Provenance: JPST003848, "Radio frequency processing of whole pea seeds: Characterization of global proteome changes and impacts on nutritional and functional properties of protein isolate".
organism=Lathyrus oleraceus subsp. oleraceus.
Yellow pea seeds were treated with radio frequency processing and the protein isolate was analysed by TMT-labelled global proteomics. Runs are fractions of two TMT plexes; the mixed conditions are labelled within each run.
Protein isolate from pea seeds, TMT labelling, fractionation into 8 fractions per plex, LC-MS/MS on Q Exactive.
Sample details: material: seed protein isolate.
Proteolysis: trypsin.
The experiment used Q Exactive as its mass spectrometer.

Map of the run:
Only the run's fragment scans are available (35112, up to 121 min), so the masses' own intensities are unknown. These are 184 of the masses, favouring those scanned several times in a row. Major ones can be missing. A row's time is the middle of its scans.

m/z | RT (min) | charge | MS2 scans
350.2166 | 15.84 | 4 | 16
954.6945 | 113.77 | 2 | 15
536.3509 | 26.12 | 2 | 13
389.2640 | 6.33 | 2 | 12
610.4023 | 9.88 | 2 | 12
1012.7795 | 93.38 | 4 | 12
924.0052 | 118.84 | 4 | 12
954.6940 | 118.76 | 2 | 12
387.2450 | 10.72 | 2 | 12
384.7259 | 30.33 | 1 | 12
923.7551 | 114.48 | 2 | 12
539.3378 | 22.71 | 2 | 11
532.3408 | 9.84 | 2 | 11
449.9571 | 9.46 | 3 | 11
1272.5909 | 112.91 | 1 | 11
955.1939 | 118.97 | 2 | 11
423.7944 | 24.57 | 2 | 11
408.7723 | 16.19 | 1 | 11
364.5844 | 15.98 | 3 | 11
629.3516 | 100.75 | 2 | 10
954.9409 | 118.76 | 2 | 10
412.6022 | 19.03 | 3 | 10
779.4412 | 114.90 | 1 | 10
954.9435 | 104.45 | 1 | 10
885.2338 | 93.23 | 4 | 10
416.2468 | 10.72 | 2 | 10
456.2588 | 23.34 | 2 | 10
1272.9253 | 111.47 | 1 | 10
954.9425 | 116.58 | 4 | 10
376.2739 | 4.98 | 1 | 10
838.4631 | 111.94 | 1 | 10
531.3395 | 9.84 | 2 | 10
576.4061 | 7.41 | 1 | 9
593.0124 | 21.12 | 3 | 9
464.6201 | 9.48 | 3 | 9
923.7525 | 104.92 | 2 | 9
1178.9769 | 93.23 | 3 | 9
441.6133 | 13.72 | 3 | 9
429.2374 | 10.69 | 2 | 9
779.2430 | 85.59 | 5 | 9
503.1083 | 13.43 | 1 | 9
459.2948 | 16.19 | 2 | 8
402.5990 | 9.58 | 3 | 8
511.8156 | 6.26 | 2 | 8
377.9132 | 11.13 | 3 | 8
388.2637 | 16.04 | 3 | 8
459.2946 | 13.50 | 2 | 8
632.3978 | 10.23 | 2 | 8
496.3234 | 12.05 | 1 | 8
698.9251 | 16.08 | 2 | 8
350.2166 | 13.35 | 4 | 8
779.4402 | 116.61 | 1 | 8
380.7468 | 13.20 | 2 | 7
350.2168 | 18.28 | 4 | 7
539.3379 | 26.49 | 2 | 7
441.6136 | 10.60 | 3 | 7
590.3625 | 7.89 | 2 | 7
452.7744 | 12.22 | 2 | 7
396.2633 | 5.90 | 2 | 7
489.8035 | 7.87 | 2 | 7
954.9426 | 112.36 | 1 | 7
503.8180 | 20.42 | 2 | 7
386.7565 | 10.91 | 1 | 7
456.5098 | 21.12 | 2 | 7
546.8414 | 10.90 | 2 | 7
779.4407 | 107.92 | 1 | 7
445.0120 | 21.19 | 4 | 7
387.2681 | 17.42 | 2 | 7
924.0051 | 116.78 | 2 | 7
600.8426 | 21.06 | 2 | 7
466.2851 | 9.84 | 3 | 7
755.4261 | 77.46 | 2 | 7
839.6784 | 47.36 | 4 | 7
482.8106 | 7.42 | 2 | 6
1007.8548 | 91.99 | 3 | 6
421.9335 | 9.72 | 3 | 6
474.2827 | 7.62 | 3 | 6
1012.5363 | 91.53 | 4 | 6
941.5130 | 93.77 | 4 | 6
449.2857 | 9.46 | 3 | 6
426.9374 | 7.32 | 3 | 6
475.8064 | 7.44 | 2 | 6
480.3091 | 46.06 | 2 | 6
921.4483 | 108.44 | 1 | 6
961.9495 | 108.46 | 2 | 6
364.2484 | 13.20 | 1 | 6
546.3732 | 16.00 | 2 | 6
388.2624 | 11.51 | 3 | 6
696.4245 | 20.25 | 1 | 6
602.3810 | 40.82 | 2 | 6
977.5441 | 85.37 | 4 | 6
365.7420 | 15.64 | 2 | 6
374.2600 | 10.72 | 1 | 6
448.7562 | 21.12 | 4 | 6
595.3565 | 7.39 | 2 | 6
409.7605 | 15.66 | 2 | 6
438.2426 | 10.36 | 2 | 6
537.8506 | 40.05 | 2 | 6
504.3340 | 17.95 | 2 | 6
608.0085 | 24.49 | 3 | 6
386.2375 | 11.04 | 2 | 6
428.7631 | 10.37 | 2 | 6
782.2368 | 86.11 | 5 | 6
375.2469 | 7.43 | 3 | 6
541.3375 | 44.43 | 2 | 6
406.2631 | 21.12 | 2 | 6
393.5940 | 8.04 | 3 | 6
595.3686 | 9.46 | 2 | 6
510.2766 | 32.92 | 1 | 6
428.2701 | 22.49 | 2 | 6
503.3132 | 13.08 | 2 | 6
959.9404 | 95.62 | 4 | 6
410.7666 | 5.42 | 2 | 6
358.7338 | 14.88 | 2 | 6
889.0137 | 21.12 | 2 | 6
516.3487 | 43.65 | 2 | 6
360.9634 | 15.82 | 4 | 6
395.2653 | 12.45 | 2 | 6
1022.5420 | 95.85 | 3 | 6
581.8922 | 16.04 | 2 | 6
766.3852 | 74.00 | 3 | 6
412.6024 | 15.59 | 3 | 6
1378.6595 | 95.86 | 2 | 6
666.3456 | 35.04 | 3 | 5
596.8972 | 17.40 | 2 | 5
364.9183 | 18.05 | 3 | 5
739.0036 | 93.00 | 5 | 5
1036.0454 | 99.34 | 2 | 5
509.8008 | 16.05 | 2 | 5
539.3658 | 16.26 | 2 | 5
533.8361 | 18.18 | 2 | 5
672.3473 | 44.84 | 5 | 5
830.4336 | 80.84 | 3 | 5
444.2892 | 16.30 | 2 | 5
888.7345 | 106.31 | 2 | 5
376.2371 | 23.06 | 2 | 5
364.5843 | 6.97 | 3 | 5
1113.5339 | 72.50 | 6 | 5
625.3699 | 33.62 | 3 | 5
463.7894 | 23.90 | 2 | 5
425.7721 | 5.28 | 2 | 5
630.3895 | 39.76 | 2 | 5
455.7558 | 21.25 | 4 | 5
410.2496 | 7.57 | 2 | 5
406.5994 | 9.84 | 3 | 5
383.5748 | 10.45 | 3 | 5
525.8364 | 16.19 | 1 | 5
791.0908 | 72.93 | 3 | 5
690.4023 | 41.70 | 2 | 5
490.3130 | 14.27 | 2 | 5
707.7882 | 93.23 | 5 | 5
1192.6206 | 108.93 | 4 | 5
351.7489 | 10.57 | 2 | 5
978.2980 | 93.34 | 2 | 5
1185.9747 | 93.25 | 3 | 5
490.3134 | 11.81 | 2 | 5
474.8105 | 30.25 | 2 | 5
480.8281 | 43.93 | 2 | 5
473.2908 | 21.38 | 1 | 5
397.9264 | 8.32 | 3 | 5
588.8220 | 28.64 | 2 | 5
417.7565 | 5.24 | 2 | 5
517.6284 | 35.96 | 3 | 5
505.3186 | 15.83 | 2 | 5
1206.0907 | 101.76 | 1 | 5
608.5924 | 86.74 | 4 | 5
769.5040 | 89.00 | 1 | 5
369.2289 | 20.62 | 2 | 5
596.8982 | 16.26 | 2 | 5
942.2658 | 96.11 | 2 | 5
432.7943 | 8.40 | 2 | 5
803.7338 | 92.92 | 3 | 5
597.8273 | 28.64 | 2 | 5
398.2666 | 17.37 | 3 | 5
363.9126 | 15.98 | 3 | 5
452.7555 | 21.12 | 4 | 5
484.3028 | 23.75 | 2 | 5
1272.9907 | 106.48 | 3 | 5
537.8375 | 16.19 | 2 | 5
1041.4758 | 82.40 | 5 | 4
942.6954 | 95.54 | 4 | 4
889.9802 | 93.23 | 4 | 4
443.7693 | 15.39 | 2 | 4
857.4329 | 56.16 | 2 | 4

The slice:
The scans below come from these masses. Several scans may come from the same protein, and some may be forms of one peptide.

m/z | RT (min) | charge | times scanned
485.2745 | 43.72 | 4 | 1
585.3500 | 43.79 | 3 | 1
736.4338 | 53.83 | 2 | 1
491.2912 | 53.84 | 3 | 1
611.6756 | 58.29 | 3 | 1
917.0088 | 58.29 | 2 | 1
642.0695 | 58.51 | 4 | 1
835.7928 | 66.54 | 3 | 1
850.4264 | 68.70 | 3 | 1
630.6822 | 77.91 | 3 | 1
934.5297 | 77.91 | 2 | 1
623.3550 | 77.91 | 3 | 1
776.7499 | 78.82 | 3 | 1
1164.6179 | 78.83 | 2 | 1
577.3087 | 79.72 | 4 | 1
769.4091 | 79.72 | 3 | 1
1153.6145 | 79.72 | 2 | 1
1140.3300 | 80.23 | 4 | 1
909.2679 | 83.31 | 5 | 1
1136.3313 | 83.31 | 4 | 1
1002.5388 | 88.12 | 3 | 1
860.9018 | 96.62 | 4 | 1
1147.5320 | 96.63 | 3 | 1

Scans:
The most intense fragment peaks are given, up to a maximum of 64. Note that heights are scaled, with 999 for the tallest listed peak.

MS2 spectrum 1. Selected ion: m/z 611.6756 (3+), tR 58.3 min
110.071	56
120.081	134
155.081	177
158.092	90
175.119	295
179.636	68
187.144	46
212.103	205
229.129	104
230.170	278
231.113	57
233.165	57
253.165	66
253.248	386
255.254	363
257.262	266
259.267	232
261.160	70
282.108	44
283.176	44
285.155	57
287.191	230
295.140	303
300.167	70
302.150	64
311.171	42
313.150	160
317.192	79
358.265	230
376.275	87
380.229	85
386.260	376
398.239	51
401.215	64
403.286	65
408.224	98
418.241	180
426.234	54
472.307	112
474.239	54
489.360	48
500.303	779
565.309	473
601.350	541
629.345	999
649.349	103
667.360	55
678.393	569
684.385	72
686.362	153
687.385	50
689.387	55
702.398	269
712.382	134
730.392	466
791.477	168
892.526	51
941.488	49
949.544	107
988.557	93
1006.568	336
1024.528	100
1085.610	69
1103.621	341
Best hit: [+229.1629]-GVNETPGGTILFTAAR, 99%
Protein: argininosuccinate synthase (KIW84_054050, A0A9D4WWL8)
Annotation: 629.345 = b4+, 500.303 = b3+, 678.393 = y6+, 601.350 = a4+, 565.309 = y5+, 730.392 = b5+, 386.260 = b2+, 1103.621 = y11+, 1006.568 = y10+, 175.119 = y1+, 230.170 = whole tag, 702.398 = a5+, 358.265 = a2+, 287.191 = b1+, 212.103 = internal PGG, 418.241 = y4+, 155.081 = internal PG, 791.477 = y7+, 313.150 = internal TPGG, 712.382 = b5-H2O+, 120.081 = immonium F, 472.307 = a3+, 949.544 = y9+, 229.129 = y2-NH3+, 1024.528 = b9-H2O+, 988.557 = y10-H2O+, 158.092 = y1-NH3+, 317.192 = y3+, 261.160 = internal LF, 300.167 = y3-NH3+, 1085.610 = y11-H2O+, 401.215 = y4-NH3+, 233.165 = internal LF-CO, 667.360 = y13++, 426.234 = internal PGGTI, 892.526 = y8+, 941.488 = b8+

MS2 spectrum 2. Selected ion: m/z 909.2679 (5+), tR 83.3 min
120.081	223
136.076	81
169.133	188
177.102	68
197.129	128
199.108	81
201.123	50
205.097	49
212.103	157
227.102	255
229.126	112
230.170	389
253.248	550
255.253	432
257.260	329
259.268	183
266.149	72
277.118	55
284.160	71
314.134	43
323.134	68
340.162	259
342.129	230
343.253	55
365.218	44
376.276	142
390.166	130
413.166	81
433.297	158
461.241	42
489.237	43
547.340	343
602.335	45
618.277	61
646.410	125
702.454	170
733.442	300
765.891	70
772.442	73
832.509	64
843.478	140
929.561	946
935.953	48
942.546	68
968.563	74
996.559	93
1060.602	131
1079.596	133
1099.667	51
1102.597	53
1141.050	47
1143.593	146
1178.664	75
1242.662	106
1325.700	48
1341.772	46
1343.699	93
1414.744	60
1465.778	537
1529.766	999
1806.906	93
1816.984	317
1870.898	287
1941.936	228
Best hit: [+229.1629]-K[+229.1629]DMYM[+15.9949]VTADPEDAPNQPEYVEVGFELGIPVSVNGK[+229.1629], 85%; or [+229.1629]-K[+229.1629]DM[+15.9949]YMVTADPEDAPNQPEYVEVGFELGIPVSVNGK[+229.1629], 10%
Protein: argininosuccinate synthase (KIW84_054050, A0A9D4WWL8)
Annotation for the leading candidate: 1529.766 = b9+, 929.561 = y7+, 1465.778 = b9-CH4SO+, 230.170 = whole tag, 547.340 = y3+, 733.442 = y5+, 1870.898 = b12+, 340.162 = internal PNQ, 227.102 = internal PE, 342.129 = internal DPE, 1941.936 = b13+, 120.081 = immonium F, 169.133 = internal PV-CO, 702.454 = b2+, 433.297 = y2+, 212.103 = internal PN, 1143.593 = b5+, 376.276 = y1+, 1079.596 = b5-CH4SO+, 390.166 = internal PEY, 197.129 = internal PV, 646.410 = y4+, 1242.662 = b6+, 996.559 = b4+, 1806.906 = b12-CH4SO+, 1343.699 = b7+, 199.108 = internal PE-CO, 136.076 = immonium Y, 413.166 = internal ADPE, 1178.664 = b6-CH4SO+, 968.563 = a4+, 266.149 = internal PVS-H2O, 284.160 = internal PVS, 177.102 = internal GF-CO, 832.509 = y6+, 618.277 = internal PEYVE, 1414.744 = b8+, 277.118 = internal FE, 1099.667 = y9+, 201.123 = internal VT, 205.097 = internal GF, 935.953 = b12++, 1325.700 = b7-H2O+, 1141.050 = b16++, 489.237 = internal PEYV

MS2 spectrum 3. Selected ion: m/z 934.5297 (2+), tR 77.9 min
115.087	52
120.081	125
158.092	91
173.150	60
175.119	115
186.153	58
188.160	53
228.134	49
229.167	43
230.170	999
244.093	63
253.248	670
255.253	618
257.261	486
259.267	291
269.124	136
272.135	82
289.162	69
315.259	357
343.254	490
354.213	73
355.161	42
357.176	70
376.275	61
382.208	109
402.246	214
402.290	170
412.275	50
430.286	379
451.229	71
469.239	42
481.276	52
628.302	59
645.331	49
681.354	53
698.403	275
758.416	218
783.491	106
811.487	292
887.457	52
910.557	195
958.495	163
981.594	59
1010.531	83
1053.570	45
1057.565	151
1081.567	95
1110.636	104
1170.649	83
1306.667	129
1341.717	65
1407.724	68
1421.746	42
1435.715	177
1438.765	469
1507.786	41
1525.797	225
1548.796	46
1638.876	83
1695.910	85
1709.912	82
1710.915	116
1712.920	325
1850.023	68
Best hit: [+229.1629]-LSPGNLVAELNEIGGR, 99%
Protein: argininosuccinate synthase (KIW84_054050, A0A9D4WWL8)
Annotation: 230.170 = whole tag, 343.254 = b1+, 1438.765 = y14+, 430.286 = b2+, 315.259 = a1+, 811.487 = b6+, 698.403 = b5+, 1525.797 = y15+, 758.416 = y7+, 402.246 = y4+, 910.557 = b7+, 402.290 = a2+, 958.495 = y9+, 1057.565 = y10+, 269.124 = internal PGN, 175.119 = y1+, 382.208 = internal PGNL, 783.491 = a6+, 1110.636 = b9+, 158.092 = y1-NH3+, 1170.649 = y11+, 272.135 = y3-NH3+, 357.176 = internal ELN, 289.162 = y3+, 1341.717 = y13+, 244.093 = internal NE, 628.302 = y6-NH3+, 981.594 = b8+, 887.457 = y8+, 481.276 = internal PGNLV, 412.275 = b2-H2O+, 228.134 = internal NL, 645.331 = y6+, 1421.746 = y14-NH3+, 1507.786 = y15-H2O+

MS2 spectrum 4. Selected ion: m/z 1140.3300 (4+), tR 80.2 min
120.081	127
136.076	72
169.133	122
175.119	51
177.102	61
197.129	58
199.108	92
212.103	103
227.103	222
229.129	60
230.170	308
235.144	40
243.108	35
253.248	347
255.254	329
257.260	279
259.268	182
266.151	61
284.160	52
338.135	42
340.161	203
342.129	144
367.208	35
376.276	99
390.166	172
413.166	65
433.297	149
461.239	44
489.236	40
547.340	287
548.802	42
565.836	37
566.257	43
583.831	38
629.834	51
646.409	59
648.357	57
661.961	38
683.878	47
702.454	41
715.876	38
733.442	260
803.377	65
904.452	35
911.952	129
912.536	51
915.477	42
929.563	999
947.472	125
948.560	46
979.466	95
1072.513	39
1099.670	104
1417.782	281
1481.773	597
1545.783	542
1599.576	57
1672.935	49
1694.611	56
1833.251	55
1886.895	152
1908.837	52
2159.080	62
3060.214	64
Compared with scan 2, this peptide measures about 15.99 Da heavier. Shared peaks include that scan's b2+, y1+, y2+, y3+, y4+, y5+, y7+ and y9+. Moved by the same mass: that scan's b9+ to 1545.783, b12+ to 1886.895.
Best hit: [+229.1629]-K[+229.1629]DM[+15.9949]YM[+15.9949]VTADPEDAPNQPEYVEVGFELGIPVSVNGK[+229.1629], 90%
Protein: argininosuccinate synthase (KIW84_054050, A0A9D4WWL8)
Annotation: 929.563 = y7+, 1481.773 = b9-CH4SO+, 1545.783 = b9+, 230.170 = whole tag, 547.340 = y3+, 733.442 = y5+, 340.161 = internal PNQ, 390.166 = internal PEY, 1886.895 = b12+, 433.297 = y2+, 342.129 = internal DPE, 120.081 = immonium F, 1099.670 = y9+, 376.276 = y1+, 979.466 = b13++, 136.076 = immonium Y, 413.166 = internal ADPE, 266.151 = internal PVS-H2O, 646.409 = y4+, 284.160 = internal PVS, 912.536 = y7-NH3+, 629.834 = b6++, 948.560 = b4-CH4SO+, 566.257 = internal PNQPE, 702.454 = b2+, 489.236 = internal PEYV, 715.876 = b8++

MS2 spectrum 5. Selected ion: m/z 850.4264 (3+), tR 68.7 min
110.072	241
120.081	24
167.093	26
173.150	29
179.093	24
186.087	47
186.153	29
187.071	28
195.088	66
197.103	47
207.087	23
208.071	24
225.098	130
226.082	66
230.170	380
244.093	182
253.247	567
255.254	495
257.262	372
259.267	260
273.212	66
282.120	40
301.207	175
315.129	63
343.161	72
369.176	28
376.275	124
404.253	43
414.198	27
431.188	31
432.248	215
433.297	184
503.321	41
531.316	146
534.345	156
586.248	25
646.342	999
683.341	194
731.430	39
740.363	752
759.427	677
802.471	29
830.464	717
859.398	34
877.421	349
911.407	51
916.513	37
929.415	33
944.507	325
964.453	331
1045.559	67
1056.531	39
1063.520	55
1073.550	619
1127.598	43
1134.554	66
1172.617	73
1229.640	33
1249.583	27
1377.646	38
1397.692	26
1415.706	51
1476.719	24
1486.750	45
Best hit: [+229.1629]-AMVDLANEVGADAVSHGC[+45.9877]TGK[+229.1629], 90%
Protein: argininosuccinate synthase (KIW84_054050, A0A9D4WWL8)
Annotation: 646.342 = b4+, 740.363 = y5+, 830.464 = b6+, 759.427 = b5+, 1073.550 = b8+, 230.170 = whole tag, 877.421 = y6+, 964.453 = y7+, 944.507 = b7+, 110.072 = immonium H, 432.248 = b2+, 683.341 = y4+, 433.297 = y2+, 244.093 = internal NE, 301.207 = b1+, 534.345 = y3+, 531.316 = b3+, 225.098 = internal SH, 376.275 = y1+, 1172.617 = b9+, 343.161 = internal NEV, 1045.559 = a8+, 273.212 = a1+, 226.082 = internal NE-H2O, 195.088 = internal HG, 1134.554 = y9+, 315.129 = internal ANE, 1063.520 = y8+, 1415.706 = b12+, 197.103 = internal SH-CO, 186.087 = internal AN, 1486.750 = b13+, 404.253 = a2+, 503.321 = a3+, 282.120 = internal SHG, 731.430 = a5+, 1056.531 = b8-NH3+, 1377.646 = y12+, 916.513 = a7+, 1229.640 = b10+, 802.471 = a6+, 187.071 = internal AD, 1249.583 = y10+, 414.198 = internal DLAN, 1397.692 = b12-H2O+, 167.093 = internal HG-CO, 1476.719 = y13+, 207.087 = internal SH-H2O

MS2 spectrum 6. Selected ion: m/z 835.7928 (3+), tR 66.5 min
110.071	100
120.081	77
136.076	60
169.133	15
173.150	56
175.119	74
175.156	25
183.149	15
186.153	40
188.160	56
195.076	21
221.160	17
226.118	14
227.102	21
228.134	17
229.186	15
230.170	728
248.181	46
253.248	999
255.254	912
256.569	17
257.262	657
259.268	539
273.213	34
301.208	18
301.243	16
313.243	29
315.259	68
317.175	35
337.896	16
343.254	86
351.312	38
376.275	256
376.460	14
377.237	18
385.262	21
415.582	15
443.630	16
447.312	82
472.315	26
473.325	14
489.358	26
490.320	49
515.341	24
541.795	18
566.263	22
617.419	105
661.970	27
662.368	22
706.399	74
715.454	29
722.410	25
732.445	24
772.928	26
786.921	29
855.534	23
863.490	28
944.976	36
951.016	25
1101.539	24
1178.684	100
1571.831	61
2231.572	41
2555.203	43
Best hit: [+229.1629]-LFTDK[+229.1629]DTYEAMDGLAK[+229.1629], 99%
Protein: Sulfite reductase [ferredoxin], chloroplastic (SIR, Q75NZ0)
Annotation: 230.170 = whole tag, 376.275 = y1+, 617.419 = y4+, 1178.684 = b6+, 343.254 = b1+, 447.312 = y2+, 120.081 = immonium F, 706.399 = b4+, 315.259 = a1+, 1571.831 = b9+, 136.076 = immonium Y, 490.320 = b2+, 944.976 = b12++, 863.490 = y6+, 472.315 = b2-H2O+, 732.445 = y5+

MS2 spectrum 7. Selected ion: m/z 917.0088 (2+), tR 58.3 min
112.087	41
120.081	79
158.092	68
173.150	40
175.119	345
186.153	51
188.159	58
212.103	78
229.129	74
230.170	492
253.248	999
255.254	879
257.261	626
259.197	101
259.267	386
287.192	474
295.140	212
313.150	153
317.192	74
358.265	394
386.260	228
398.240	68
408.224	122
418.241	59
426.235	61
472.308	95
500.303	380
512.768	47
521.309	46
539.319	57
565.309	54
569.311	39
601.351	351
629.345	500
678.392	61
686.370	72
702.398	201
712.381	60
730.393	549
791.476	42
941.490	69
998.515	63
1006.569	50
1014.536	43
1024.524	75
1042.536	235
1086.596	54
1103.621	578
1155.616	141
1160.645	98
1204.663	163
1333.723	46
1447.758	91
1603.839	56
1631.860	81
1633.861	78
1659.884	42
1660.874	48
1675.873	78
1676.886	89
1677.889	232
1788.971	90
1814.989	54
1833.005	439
Same neutral mass as scan 1, at another charge and at about the same time. The peaks in common include scan 1's y1+, y3+, y4+, y5+, y6+, y7+, y10+ and y11+.
Best hit: [+229.1629]-GVNETPGGTILFTAAR, 99%
Protein: argininosuccinate synthase (KIW84_054050, A0A9D4WWL8)
Annotation: 1103.621 = y11+, 730.393 = b5+, 629.345 = b4+, 230.170 = whole tag, 287.192 = b1+, 1833.005 = prec+, 358.265 = a2+, 500.303 = b3+, 601.351 = a4+, 175.119 = y1+, 1042.536 = b9+, 386.260 = b2+, 702.398 = a5+, 1204.663 = y12+, 313.150 = internal TPGG, 1155.616 = b10+, 259.197 = a1+, 472.308 = a3+, 1447.758 = y14+, 120.081 = immonium F, 212.103 = internal PGG, 1024.524 = b9-H2O+, 317.192 = y3+, 229.129 = y2-NH3+, 941.490 = b8+, 158.092 = y1-NH3+, 678.392 = y6+, 426.235 = internal PGGTI, 712.381 = b5-H2O+, 418.241 = y4+, 539.319 = internal PGGTIL, 1086.596 = y11-NH3+, 565.309 = y5+, 1006.569 = y10+, 1333.723 = y13+, 1014.536 = a9+, 791.476 = y7+, 112.087 = immonium R-NH3

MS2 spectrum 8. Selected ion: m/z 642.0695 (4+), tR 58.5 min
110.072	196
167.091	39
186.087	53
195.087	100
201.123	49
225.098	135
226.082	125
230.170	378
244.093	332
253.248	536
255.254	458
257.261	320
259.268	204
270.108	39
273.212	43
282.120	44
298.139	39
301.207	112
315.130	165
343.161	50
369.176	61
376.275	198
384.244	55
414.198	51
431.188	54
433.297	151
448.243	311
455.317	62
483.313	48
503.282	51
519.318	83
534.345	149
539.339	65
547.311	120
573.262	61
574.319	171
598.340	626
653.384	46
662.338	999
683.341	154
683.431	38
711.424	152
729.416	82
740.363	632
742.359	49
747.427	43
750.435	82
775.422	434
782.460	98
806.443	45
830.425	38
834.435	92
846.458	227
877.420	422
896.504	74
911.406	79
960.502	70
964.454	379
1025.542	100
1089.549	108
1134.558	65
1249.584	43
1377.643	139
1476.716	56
Compared with scan 5, the neutral mass is about 15.99 Da heavier. Shared peaks include that scan's y4+, y5+, y6+, y7+, y9+, y10+, y12+ and y13+. Shifted by that mass: that scan's b2+ to 448.243, b3+ to 547.311, b4+ to 662.338, b5+ to 775.422, b6+ to 846.458.
Best hit: [+229.1629]-AM[+15.9949]VDLANEVGADAVSHGC[+45.9877]TGK[+229.1629], 90%
Protein: argininosuccinate synthase (KIW84_054050, A0A9D4WWL8)
Annotation: 662.338 = b4+, 740.363 = y5+, 598.340 = b4-CH4SO+, 775.422 = b5+, 877.420 = y6+, 964.454 = y7+, 230.170 = whole tag, 244.093 = internal NE, 448.243 = b2+, 846.458 = b6+, 376.275 = y1+, 110.072 = immonium H, 315.130 = internal ANE, 683.341 = y4+, 711.424 = b5-CH4SO+, 433.297 = y2+, 534.345 = y3+, 1377.643 = y12+, 225.098 = internal SH, 226.082 = internal NE-H2O, 547.311 = b3+, 301.207 = b1+, 1089.549 = b8+, 1025.542 = b8-CH4SO+, 195.087 = internal HG, 782.460 = b6-CH4SO+, 519.318 = a3+, 896.504 = b7-CH4SO+, 960.502 = b7+, 1134.558 = y9+, 1476.716 = y13+, 384.244 = b2-CH4SO+, 186.087 = internal AN, 414.198 = internal DLAN, 343.161 = internal NEV, 483.313 = b3-CH4SO+, 282.120 = internal SHG, 747.427 = a5+, 273.212 = a1+, 1249.584 = y10+

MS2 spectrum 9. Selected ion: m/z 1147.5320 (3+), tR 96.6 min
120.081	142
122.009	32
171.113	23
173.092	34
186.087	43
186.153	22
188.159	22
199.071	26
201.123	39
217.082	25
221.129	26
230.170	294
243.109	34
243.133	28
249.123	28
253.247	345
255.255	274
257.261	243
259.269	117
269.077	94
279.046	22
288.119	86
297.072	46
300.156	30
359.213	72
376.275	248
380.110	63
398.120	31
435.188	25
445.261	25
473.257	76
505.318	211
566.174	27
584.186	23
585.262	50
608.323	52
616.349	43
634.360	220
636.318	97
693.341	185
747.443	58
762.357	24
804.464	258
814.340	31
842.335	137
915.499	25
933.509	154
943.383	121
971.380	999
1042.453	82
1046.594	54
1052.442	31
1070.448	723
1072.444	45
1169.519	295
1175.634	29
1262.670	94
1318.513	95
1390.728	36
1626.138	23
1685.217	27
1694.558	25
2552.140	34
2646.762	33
Best hit: [+229.1629]-ENYGC[+45.9877]EVVC[+45.9877]FTADLGQGASELEGLEEK[+229.1629], 90%
Protein: argininosuccinate synthase (KIW84_054050, A0A9D4WWL8)
Annotation: 971.380 = b6+, 1070.448 = b7+, 1169.519 = b8+, 230.170 = whole tag, 804.464 = y5+, 376.275 = y1+, 634.360 = y3+, 505.318 = y2+, 693.341 = b4+, 933.509 = y6+, 120.081 = immonium F, 842.335 = b5+, 943.383 = a6+, 636.318 = b3+, 1318.513 = b9+, 269.077 = internal C[+45.9877]F-CO, 1262.670 = y9+, 288.119 = internal TAD, 1042.453 = a7+, 473.257 = b2+, 359.213 = b1+, 380.110 = internal C[+45.9877]FT-H2O, 747.443 = y4+, 1046.594 = y7+, 608.323 = a3+, 297.072 = internal C[+45.9877]F, 186.087 = internal GQ, 616.349 = y3-H2O+, 1390.728 = y11+, 243.109 = internal GQG, 173.092 = internal TA, 814.340 = a5+, 398.120 = internal C[+45.9877]FT, 1052.442 = b7-H2O+, 300.156 = internal ADL, 1175.634 = y8+, 243.133 = internal EL, 249.123 = internal FT, 199.071 = internal SE-H2O, 221.129 = internal FT-CO, 915.499 = y6-H2O+, 217.082 = internal SE, 435.188 = internal FTAD, 445.261 = a2+, 171.113 = internal LG, 279.046 = internal C[+45.9877]E

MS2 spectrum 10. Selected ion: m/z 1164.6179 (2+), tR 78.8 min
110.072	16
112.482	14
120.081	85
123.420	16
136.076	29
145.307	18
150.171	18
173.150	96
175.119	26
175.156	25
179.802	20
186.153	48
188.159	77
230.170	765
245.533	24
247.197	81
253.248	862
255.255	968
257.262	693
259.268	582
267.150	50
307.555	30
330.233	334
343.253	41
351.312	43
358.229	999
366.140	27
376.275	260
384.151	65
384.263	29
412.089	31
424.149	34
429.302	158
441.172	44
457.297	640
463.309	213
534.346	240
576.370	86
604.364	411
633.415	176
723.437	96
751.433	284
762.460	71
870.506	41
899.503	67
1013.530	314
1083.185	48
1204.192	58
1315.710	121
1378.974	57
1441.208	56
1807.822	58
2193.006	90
Best hit: [+229.1629]-QVFFFDPDGNGLEVASK[+229.1629], 99%
Protein: VOC domain-containing protein (KIW84_046429, A0A9D4XQY0)
Annotation: 358.229 = b1+, 230.170 = whole tag, 457.297 = b2+, 604.364 = b3+, 330.233 = a1+, 1013.530 = b6+, 751.433 = b4+, 376.275 = y1+, 534.346 = y3+, 463.309 = y2+, 633.415 = y4+, 429.302 = a2+, 1315.710 = y11+, 723.437 = a4+, 576.370 = a3+, 120.081 = immonium F, 762.460 = y5+, 384.151 = internal PDGN, 441.172 = internal PDGNG

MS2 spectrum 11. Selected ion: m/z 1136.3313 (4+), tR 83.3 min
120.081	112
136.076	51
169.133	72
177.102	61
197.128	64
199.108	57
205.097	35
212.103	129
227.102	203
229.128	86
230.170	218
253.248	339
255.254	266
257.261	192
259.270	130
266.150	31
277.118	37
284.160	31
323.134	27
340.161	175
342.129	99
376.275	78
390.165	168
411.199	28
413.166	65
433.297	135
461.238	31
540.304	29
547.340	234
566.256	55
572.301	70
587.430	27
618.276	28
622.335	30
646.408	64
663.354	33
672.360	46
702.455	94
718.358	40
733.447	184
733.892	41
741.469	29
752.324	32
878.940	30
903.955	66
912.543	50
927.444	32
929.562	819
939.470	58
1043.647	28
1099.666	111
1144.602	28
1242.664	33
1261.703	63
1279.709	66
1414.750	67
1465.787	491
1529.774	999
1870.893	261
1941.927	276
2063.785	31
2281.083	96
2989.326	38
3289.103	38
Same neutral mass as scan 2, at another charge and at about the same time. A modification may sit on another residue here, which would move the fragments between the two sites. The peaks in common include scan 2's b13+, y1+, y2+, y3+, y4+, y5+, y7+ and y9+.
Best hit: [+229.1629]-K[+229.1629]DM[+15.9949]YMVTADPEDAPNQPEYVEVGFELGIPVSVNGK[+229.1629], 50%; or [+229.1629]-K[+229.1629]DMYM[+15.9949]VTADPEDAPNQPEYVEVGFELGIPVSVNGK[+229.1629], 45%
Protein: argininosuccinate synthase (KIW84_054050, A0A9D4WWL8)
Annotation for the leading candidate: 1529.774 = b9+, 929.562 = y7+, 1941.927 = b13+, 1870.893 = b12+, 547.340 = y3+, 230.170 = whole tag, 227.102 = internal PE, 733.447 = y5+, 340.161 = internal PNQ, 390.165 = internal PEY, 433.297 = y2+, 212.103 = internal PN, 120.081 = immonium F, 1099.666 = y9+, 342.129 = internal DPE, 2281.083 = b16+, 702.455 = b2+, 376.275 = y1+, 169.133 = internal PV-CO, 572.301 = b5++, 1414.750 = b8+, 1279.709 = b7-CH4SO+, 413.166 = internal ADPE, 646.408 = y4+, 197.128 = internal PV, 177.102 = internal GF-CO, 199.108 = internal PE-CO, 566.256 = internal PNQPE, 136.076 = immonium Y, 912.543 = y7-NH3+, 672.360 = b7++, 277.118 = internal FE, 205.097 = internal GF, 663.354 = b7-H2O++, 1242.664 = b6+, 927.444 = b12-NH3++, 284.160 = internal PVS, 266.150 = internal PVS-H2O, 618.276 = internal PEYVE, 411.199 = internal APNQ, 587.430 = b1+

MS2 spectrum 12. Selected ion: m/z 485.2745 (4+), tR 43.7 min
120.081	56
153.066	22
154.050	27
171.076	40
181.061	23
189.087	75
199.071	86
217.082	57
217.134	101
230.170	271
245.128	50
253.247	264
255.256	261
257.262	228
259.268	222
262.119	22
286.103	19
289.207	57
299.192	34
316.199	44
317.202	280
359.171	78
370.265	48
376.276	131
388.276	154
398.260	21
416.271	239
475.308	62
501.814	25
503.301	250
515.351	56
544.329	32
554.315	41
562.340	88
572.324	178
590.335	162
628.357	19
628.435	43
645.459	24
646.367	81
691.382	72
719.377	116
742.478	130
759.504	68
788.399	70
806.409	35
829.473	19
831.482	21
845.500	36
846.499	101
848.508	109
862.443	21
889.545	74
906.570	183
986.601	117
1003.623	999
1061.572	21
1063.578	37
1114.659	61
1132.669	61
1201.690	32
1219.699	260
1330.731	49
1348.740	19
Best hit: no confident match

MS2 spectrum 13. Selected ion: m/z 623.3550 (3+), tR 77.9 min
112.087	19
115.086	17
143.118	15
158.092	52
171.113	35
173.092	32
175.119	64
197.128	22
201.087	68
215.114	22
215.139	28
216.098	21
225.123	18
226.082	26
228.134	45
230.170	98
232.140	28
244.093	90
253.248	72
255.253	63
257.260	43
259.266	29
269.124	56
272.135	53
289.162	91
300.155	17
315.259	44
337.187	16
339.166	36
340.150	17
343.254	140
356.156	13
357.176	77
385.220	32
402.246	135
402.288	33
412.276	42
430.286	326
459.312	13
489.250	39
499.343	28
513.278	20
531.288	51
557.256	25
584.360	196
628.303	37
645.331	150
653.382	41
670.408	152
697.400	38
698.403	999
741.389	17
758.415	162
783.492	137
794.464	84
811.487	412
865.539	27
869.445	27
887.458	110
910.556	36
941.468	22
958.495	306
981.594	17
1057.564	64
The same neutral mass as scan 3, at another charge and at about the same time. The peaks in common include that scan's y1+, y3+, y4+, y6+, y7+, y8+, y9+ and y10+.
Best hit: [+229.1629]-LSPGNLVAELNEIGGR, 99%
Protein: argininosuccinate synthase (KIW84_054050, A0A9D4WWL8)
Annotation: 698.403 = b5+, 811.487 = b6+, 430.286 = b2+, 958.495 = y9+, 584.360 = b4+, 758.415 = y7+, 670.408 = a5+, 645.331 = y6+, 343.254 = b1+, 783.492 = a6+, 402.246 = y4+, 887.458 = y8+, 230.170 = whole tag, 289.162 = y3+, 244.093 = internal NE, 794.464 = b6-NH3+, 357.176 = internal ELN, 201.087 = internal AE, 1057.564 = y10+, 175.119 = y1+, 269.124 = internal PGN, 272.135 = y3-NH3+, 158.092 = y1-NH3+, 531.288 = y5+, 228.134 = internal NL, 315.259 = a1+, 412.276 = b2-H2O+, 628.303 = y6-NH3+, 339.166 = internal ELN-H2O, 910.556 = b7+, 171.113 = internal VA, 402.288 = a2+, 173.092 = internal AE-CO, 385.220 = y4-NH3+, 499.343 = a3+, 232.140 = y2+, 869.445 = y8-H2O+, 226.082 = internal NE-H2O, 215.114 = y2-NH3+, 941.468 = y9-NH3+, 216.098 = internal NE-CO, 513.278 = y5-H2O+, 112.087 = immonium R-NH3, 300.155 = internal VAE, 981.594 = b8+, 741.389 = y7-NH3+, 143.118 = internal VA-CO, 356.156 = internal SPGN

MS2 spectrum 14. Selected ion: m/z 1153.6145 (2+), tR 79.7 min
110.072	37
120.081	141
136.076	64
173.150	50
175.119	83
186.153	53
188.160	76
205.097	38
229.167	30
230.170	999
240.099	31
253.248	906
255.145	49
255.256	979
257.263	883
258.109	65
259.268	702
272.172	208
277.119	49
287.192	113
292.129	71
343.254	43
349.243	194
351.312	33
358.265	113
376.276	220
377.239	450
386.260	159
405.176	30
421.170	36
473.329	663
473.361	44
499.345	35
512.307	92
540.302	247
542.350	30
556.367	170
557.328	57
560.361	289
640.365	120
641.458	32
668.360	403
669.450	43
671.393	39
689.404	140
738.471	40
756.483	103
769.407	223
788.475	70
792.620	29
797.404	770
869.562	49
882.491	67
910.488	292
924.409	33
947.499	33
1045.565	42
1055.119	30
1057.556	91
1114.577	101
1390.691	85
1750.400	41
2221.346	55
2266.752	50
Best hit: [+229.1629]-FYQEIFGFEQVESPK[+229.1629], 99%
Protein: VOC domain-containing protein (KIW84_046429, A0A9D4XQY0)
Annotation: 230.170 = whole tag, 797.404 = b4+, 473.329 = y2+, 377.239 = b1+, 668.360 = b3+, 910.488 = b5+, 560.361 = y3+, 540.302 = b2+, 769.407 = a4+, 376.276 = y1+, 349.243 = a1+, 120.081 = immonium F, 689.404 = y4+, 640.365 = a3+, 358.265 = y1-H2O+, 1114.577 = b7+, 512.307 = a2+, 1057.556 = b6+, 1390.691 = b9+, 788.475 = y5+, 882.491 = a5+, 136.076 = immonium Y, 1045.565 = y7+, 671.393 = y4-H2O+, 421.170 = internal YQE, 405.176 = internal FEQ, 542.350 = y3-H2O+

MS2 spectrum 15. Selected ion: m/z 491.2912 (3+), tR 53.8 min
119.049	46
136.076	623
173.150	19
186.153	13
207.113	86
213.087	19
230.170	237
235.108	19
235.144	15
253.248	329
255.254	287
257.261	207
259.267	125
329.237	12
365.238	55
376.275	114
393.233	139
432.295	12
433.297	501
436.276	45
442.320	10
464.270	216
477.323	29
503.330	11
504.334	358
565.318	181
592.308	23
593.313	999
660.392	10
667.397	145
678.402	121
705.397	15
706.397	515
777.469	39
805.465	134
Best hit: [+229.1629]-YAELVYAGK[+229.1629], 99%
Protein: argininosuccinate synthase (KIW84_054050, A0A9D4WWL8)
Annotation: 593.313 = b3+, 136.076 = immonium Y, 706.397 = b4+, 433.297 = y2+, 504.334 = y3+, 230.170 = whole tag, 464.270 = b2+, 565.318 = a3+, 667.397 = y4+, 393.233 = b1+, 805.465 = b5+, 678.402 = a4+, 376.275 = y1+, 207.113 = internal YA-CO, 365.238 = a1+, 436.276 = a2+, 777.469 = a5+, 235.108 = internal YA

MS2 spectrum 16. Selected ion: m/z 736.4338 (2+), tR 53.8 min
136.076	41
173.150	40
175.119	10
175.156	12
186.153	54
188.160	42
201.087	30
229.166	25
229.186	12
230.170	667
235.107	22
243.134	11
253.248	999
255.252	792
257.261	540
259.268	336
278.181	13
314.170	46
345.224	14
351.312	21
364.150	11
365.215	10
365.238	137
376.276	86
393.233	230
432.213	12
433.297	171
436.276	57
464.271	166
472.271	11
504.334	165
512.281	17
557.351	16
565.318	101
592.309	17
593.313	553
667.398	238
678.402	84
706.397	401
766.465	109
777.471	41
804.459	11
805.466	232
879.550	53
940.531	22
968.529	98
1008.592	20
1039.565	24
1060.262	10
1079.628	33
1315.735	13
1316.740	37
The same neutral mass as scan 15, in a different charge state and at about the same time. Shared peaks include scan 15's b2+, b3+, b4+, b5+, y1+, y2+, y3+ and y4+.
Best hit: [+229.1629]-YAELVYAGK[+229.1629], 99%
Protein: argininosuccinate synthase (KIW84_054050, A0A9D4WWL8)
Annotation: 230.170 = whole tag, 593.313 = b3+, 706.397 = b4+, 667.398 = y4+, 805.466 = b5+, 393.233 = b1+, 433.297 = y2+, 464.271 = b2+, 504.334 = y3+, 365.238 = a1+, 766.465 = y5+, 565.318 = a3+, 968.529 = b6+, 376.276 = y1+, 678.402 = a4+, 436.276 = a2+, 879.550 = y6+, 314.170 = internal AEL, 136.076 = immonium Y, 777.471 = a5+, 1079.628 = y8+, 201.087 = internal AE, 1039.565 = b7+, 940.531 = a6+, 235.107 = internal YA, 1008.592 = y7+, 243.134 = internal EL

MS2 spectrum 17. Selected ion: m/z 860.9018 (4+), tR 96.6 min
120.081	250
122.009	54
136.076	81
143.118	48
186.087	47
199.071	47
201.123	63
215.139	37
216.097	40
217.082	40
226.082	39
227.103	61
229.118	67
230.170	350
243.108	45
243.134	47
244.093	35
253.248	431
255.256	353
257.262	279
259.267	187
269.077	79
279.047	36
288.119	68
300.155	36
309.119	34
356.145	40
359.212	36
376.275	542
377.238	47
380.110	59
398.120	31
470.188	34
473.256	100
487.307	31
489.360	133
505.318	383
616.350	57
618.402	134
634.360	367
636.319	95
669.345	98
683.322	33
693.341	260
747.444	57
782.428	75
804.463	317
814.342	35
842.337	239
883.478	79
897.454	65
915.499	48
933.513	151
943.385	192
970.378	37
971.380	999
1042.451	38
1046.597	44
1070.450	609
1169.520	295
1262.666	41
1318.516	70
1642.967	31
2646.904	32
Same neutral mass as scan 9, in a different charge state and at about the same time. Shared peaks include that scan's y1+, y2+, y3+, y4+, y5+, y6+, y7+ and y9+.
Best hit: [+229.1629]-ENYGC[+45.9877]EVVC[+45.9877]FTADLGQGASELEGLEEK[+229.1629], 90%
Protein: argininosuccinate synthase (KIW84_054050, A0A9D4WWL8)
Annotation: 971.380 = b6+, 1070.450 = b7+, 376.275 = y1+, 505.318 = y2+, 634.360 = y3+, 230.170 = whole tag, 804.463 = y5+, 1169.520 = b8+, 693.341 = b4+, 120.081 = immonium F, 842.337 = b5+, 943.385 = a6+, 933.513 = y6+, 473.256 = b2+, 636.319 = b3+, 136.076 = immonium Y, 1318.516 = b9+, 288.119 = internal TAD, 229.118 = internal EV, 201.123 = internal EV-CO, 380.110 = internal C[+45.9877]FT-H2O, 616.350 = y3-H2O+, 747.444 = y4+, 915.499 = y6-H2O+, 186.087 = internal GQ, 199.071 = internal SE-H2O, 243.134 = internal EL, 243.108 = internal GQG, 1046.597 = y7+, 1262.666 = y9+, 216.097 = internal GAS, 217.082 = internal SE, 1042.451 = a7+, 215.139 = internal EL-CO, 359.212 = b1+, 279.047 = internal C[+45.9877]E, 300.155 = internal ADL, 814.342 = a5+, 398.120 = internal C[+45.9877]FT, 487.307 = y2-H2O+

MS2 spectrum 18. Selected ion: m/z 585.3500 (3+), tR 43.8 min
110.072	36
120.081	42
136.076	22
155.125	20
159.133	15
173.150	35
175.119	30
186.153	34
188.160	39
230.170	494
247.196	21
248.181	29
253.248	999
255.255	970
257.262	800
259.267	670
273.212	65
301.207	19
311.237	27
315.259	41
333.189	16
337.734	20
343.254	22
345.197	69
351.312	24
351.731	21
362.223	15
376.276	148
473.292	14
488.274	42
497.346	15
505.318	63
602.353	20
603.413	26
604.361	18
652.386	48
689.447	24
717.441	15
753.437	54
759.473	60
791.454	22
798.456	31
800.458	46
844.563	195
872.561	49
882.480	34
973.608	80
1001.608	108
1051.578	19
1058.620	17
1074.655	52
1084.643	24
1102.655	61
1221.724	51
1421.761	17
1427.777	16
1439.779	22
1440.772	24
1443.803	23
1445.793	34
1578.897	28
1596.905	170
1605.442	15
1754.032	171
Best hit: [+229.1629]-DK[+229.1629]GIETFEK[+229.1629], 90%
Protein: VOC domain-containing protein (KIW84_046429, A0A9D4XQY0)
Annotation: 230.170 = whole tag, 844.563 = a4+, 1754.032 = prec+, 376.276 = y1+, 1001.608 = b5+, 973.608 = a5+, 345.197 = b1+, 505.318 = y2+, 1102.655 = b6+, 759.473 = b3+, 753.437 = y4+, 1074.655 = a6+, 872.561 = b4+, 652.386 = y3+, 120.081 = immonium F, 882.480 = y5+, 1084.643 = b6-H2O+, 351.731 = b2++

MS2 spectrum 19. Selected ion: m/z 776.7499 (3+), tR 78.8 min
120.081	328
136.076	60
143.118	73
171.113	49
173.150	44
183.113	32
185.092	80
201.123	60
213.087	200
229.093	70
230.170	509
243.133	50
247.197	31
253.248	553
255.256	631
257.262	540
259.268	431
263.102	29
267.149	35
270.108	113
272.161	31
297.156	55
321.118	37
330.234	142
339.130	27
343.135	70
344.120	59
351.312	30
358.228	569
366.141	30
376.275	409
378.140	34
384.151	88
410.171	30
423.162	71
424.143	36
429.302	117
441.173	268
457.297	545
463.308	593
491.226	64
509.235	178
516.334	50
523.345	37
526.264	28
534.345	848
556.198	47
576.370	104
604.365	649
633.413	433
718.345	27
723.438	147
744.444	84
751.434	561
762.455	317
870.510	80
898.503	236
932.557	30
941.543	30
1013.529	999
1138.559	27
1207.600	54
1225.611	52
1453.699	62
Same neutral mass as scan 10, at another charge and at about the same time. Shared peaks include scan 10's b3+, b4+, b6+, y1+, y2+, y3+, y4+ and y5+.
Best hit: [+229.1629]-QVFFFDPDGNGLEVASK[+229.1629], 99%
Protein: VOC domain-containing protein (KIW84_046429, A0A9D4XQY0)
Annotation: 1013.529 = b6+, 534.345 = y3+, 604.365 = b3+, 463.308 = y2+, 358.228 = b1+, 751.434 = b4+, 457.297 = b2+, 230.170 = whole tag, 633.413 = y4+, 376.275 = y1+, 120.081 = immonium F, 762.455 = y5+, 441.173 = internal PDGNG, 898.503 = b5+, 213.087 = internal DP, 723.438 = a4+, 330.234 = a1+, 429.302 = a2+, 270.108 = internal PDG, 576.370 = a3+, 384.151 = internal PDGN, 744.444 = y5-H2O+, 870.510 = a5+, 185.092 = internal DP-CO, 143.118 = internal GL-CO, 229.093 = internal GNG, 1453.699 = b11+, 344.120 = internal DGNG, 1207.600 = b8-H2O+, 1225.611 = b8+, 243.133 = internal LE, 516.334 = y3-H2O+, 171.113 = internal GL, 410.171 = internal FFD, 932.557 = y7+, 263.102 = internal FD

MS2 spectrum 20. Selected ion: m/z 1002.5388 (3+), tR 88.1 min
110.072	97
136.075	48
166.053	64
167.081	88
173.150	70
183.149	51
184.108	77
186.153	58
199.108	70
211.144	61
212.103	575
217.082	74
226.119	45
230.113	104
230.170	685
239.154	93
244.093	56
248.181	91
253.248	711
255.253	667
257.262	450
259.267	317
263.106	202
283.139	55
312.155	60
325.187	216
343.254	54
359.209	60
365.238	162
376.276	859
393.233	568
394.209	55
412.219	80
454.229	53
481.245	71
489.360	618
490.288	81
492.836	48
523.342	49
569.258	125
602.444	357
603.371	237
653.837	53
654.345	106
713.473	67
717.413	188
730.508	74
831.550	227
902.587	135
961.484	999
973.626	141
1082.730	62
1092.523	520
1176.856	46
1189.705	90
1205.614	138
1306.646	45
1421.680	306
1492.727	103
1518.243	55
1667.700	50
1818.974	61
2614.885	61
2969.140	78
Best hit: [+229.1629]-YPLNEDMLTDAPNLSEAATQLIK[+229.1629], 99%
Protein: Sulfite reductase [ferredoxin], chloroplastic (SIR, Q75NZ0)
Annotation: 961.484 = b6+, 376.276 = y1+, 230.170 = whole tag, 489.360 = y2+, 212.103 = internal PN, 393.233 = b1+, 1092.523 = b7+, 602.444 = y3+, 1421.680 = b10+, 603.371 = b3+, 831.550 = y5+, 325.187 = internal PLN, 717.413 = b4+, 365.238 = a1+, 973.626 = y7+, 1205.614 = b8+, 902.587 = y6+, 569.258 = internal PLNED, 230.113 = internal TQ, 1492.727 = b11+, 1189.705 = y9+, 490.288 = b2+, 412.219 = internal PNLS, 184.108 = internal PN-CO, 217.082 = internal TD, 730.508 = y4+, 713.473 = y4-NH3+, 211.144 = internal PL, 244.093 = internal NE, 283.139 = internal APN, 454.229 = internal PLNE, 183.149 = internal PL-CO, 136.075 = immonium Y, 1306.646 = b9+

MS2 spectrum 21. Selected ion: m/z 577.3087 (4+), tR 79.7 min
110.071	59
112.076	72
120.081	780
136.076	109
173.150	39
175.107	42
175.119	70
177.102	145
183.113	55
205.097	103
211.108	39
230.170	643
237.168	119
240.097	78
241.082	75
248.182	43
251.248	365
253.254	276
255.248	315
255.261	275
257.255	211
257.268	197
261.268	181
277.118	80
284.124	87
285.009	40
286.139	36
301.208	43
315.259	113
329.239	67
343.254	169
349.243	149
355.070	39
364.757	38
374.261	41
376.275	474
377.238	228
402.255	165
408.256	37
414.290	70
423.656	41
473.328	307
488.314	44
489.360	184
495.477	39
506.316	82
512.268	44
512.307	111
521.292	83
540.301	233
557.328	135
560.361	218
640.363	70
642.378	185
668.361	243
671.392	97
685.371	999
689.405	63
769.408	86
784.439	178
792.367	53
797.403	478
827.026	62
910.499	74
Same neutral mass as scan 14, at another charge and at about the same time. The peaks in common include that scan's b1+, b2+, b3+, b4+, y1+, y2+, y3+ and y4+.
Best hit: [+229.1629]-FYQEIFGFEQVESPK[+229.1629], 99%
Protein: VOC domain-containing protein (KIW84_046429, A0A9D4XQY0)
Annotation: 120.081 = immonium F, 230.170 = whole tag, 797.403 = b4+, 376.275 = y1+, 473.328 = y2+, 668.361 = b3+, 540.301 = b2+, 377.238 = b1+, 560.361 = y3+, 349.243 = a1+, 237.168 = y2++, 512.307 = a2+, 136.076 = immonium Y, 671.392 = y4-H2O+, 769.408 = prec+++, 640.363 = a3+, 689.405 = y4+

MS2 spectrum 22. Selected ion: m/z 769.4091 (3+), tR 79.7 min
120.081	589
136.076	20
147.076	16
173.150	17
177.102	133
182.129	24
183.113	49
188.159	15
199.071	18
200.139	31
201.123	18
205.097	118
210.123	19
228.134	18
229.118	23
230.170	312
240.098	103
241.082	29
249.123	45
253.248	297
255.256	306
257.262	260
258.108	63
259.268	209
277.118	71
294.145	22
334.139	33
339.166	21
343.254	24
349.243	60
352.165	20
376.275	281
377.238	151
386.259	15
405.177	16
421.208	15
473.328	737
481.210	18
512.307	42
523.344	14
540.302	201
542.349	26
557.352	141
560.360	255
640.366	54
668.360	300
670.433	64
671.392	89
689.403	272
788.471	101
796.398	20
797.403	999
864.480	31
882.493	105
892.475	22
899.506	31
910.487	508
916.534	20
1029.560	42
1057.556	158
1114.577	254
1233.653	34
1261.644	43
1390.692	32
Same neutral mass as scan 21, in a different charge state and at about the same time. Shared peaks include scan 21's b1+, b2+, b3+, b4+, y1+, y2+, y3+ and y4+.
Best hit: [+229.1629]-FYQEIFGFEQVESPK[+229.1629], 99%
Protein: VOC domain-containing protein (KIW84_046429, A0A9D4XQY0)
Annotation: 797.403 = b4+, 473.328 = y2+, 120.081 = immonium F, 910.487 = b5+, 230.170 = whole tag, 668.360 = b3+, 376.275 = y1+, 689.403 = y4+, 560.360 = y3+, 1114.577 = b7+, 540.302 = b2+, 1057.556 = b6+, 377.238 = b1+, 177.102 = internal FG-CO, 205.097 = internal FG, 882.493 = a5+, 240.098 = internal QE-H2O, 788.471 = y5+, 671.392 = y4-H2O+, 277.118 = internal FE, 258.108 = internal QE, 349.243 = a1+, 640.366 = a3+, 249.123 = internal FE-CO, 1261.644 = b8+, 1029.560 = a6+, 512.307 = a2+, 1233.653 = a8+, 334.139 = internal GFE, 1390.692 = b9+, 200.139 = internal QV-CO, 899.506 = y6-NH3+, 542.349 = y3-H2O+, 229.118 = internal VE, 892.475 = b5-H2O+, 352.165 = internal FGF, 136.076 = immonium Y, 916.534 = y6+, 481.210 = internal FGFE, 228.134 = internal QV, 201.123 = internal VE-CO, 405.177 = internal FEQ

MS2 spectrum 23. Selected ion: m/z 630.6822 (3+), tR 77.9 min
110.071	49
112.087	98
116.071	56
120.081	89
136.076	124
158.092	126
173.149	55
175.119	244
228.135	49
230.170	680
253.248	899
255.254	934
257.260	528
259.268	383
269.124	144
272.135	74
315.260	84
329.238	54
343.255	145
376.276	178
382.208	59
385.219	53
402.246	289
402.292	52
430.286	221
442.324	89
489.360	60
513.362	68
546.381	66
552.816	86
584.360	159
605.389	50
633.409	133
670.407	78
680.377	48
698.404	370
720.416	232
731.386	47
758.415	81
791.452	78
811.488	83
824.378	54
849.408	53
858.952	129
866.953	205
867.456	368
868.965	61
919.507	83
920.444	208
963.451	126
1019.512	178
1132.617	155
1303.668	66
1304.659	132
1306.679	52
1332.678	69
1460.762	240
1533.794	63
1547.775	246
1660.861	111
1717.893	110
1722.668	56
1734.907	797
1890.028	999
Compared with scan 3, this peptide measures about 21.98 Da heavier. Shared peaks include scan 3's b1+, b2+, b5+, b6+, y1+, y4+ and y7+. Shifted by that mass: scan 3's b9+ to 1132.617, y15+ to 1547.775.
Best hit: [+229.1629]-LSPGNLVAELNEIGGR with a sodium ion in place of a proton (+21.982 Da) (unlocalised), 90%
Protein: argininosuccinate synthase (KIW84_054050, A0A9D4WWL8)
Annotation: 1890.028 = prec+, 230.170 = whole tag, 698.404 = b5+, 402.246 = y4+, 1547.775 = y15+, 175.119 = y1+, 430.286 = b2+, 584.360 = b4+, 1132.617 = b9+, 343.255 = b1+, 269.124 = internal PGN, 158.092 = y1-NH3+, 963.451 = y9-NH3+, 112.087 = immonium R-NH3, 315.260 = a1+, 811.488 = b6+, 758.415 = y7+, 670.407 = a5+, 272.135 = y3-NH3+, 382.208 = internal PGNL, 385.219 = y4-NH3+, 1306.679 = y12+, 402.292 = a2+, 228.135 = internal IGG

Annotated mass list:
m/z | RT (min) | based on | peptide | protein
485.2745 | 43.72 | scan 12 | no label | -
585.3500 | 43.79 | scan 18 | [+229.1629]-DK[+229.1629]GIETFEK[+229.1629] | VOC domain-containing protein (A0A9D4XQY0)
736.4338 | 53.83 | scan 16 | [+229.1629]-YAELVYAGK[+229.1629] | argininosuccinate synthase (A0A9D4WWL8)
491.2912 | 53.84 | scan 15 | [+229.1629]-YAELVYAGK[+229.1629] | argininosuccinate synthase (A0A9D4WWL8)
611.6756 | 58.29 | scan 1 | [+229.1629]-GVNETPGGTILFTAAR | argininosuccinate synthase (A0A9D4WWL8)
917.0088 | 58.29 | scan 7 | [+229.1629]-GVNETPGGTILFTAAR | argininosuccinate synthase (A0A9D4WWL8)
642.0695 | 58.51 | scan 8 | [+229.1629]-AM[+15.9949]VDLANEVGADAVSHGC[+45.9877]TGK[+229.1629] | argininosuccinate synthase (A0A9D4WWL8)
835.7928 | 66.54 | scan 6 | [+229.1629]-LFTDK[+229.1629]DTYEAMDGLAK[+229.1629] | SIR
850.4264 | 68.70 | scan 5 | [+229.1629]-AMVDLANEVGADAVSHGC[+45.9877]TGK[+229.1629] | argininosuccinate synthase (A0A9D4WWL8)
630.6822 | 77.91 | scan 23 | [+229.1629]-LSPGNLVAELNEIGGR with a sodium ion in place of a proton (+21.982 Da) (unlocalised) | argininosuccinate synthase (A0A9D4WWL8)
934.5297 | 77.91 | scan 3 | [+229.1629]-LSPGNLVAELNEIGGR | argininosuccinate synthase (A0A9D4WWL8)
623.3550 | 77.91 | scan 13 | [+229.1629]-LSPGNLVAELNEIGGR | argininosuccinate synthase (A0A9D4WWL8)
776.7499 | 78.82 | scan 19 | [+229.1629]-QVFFFDPDGNGLEVASK[+229.1629] | VOC domain-containing protein (A0A9D4XQY0)
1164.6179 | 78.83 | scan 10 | [+229.1629]-QVFFFDPDGNGLEVASK[+229.1629] | VOC domain-containing protein (A0A9D4XQY0)
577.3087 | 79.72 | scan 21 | [+229.1629]-FYQEIFGFEQVESPK[+229.1629] | VOC domain-containing protein (A0A9D4XQY0)
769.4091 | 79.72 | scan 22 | [+229.1629]-FYQEIFGFEQVESPK[+229.1629] | VOC domain-containing protein (A0A9D4XQY0)
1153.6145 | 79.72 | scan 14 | [+229.1629]-FYQEIFGFEQVESPK[+229.1629] | VOC domain-containing protein (A0A9D4XQY0)
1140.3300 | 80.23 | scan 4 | [+229.1629]-K[+229.1629]DM[+15.9949]YM[+15.9949]VTADPEDAPNQPEYVEVGFELGIPVSVNGK[+229.1629] | argininosuccinate synthase (A0A9D4WWL8)
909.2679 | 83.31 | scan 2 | [+229.1629]-K[+229.1629]DMYM[+15.9949]VTADPEDAPNQPEYVEVGFELGIPVSVNGK[+229.1629] (site uncertain) | argininosuccinate synthase (A0A9D4WWL8)
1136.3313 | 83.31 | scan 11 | [+229.1629]-K[+229.1629]DM[+15.9949]YMVTADPEDAPNQPEYVEVGFELGIPVSVNGK[+229.1629] (site uncertain) | argininosuccinate synthase (A0A9D4WWL8)
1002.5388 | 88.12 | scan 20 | [+229.1629]-YPLNEDMLTDAPNLSEAATQLIK[+229.1629] | SIR
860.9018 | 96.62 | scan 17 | [+229.1629]-ENYGC[+45.9877]EVVC[+45.9877]FTADLGQGASELEGLEEK[+229.1629] | argininosuccinate synthase (A0A9D4WWL8)
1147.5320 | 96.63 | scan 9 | [+229.1629]-ENYGC[+45.9877]EVVC[+45.9877]FTADLGQGASELEGLEEK[+229.1629] | argininosuccinate synthase (A0A9D4WWL8)

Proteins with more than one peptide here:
- Scans 1, 2, 3, 4, 5, 7, 8, 9, 11, 13, 15, 16, 17 and 23: 6 peptides of argininosuccinate synthase (KIW84_054050, A0A9D4WWL8). These scans cover residues 104-130, 181-201, 280-314, 316-331, 351-366 and 388-396 of its 480 residues.
- Scans 6 and 20: 2 peptides of Sulfite reductase [ferredoxin], chloroplastic (SIR, Q75NZ0). These scans cover residues 81-103 and 643-658 of its 685 residues.
- Scans 10, 14, 18, 19, 21 and 22: 3 peptides of VOC domain-containing protein (KIW84_046429, A0A9D4XQY0). These scans cover residues 39-53, 121-129 and 138-154 of its 193 residues.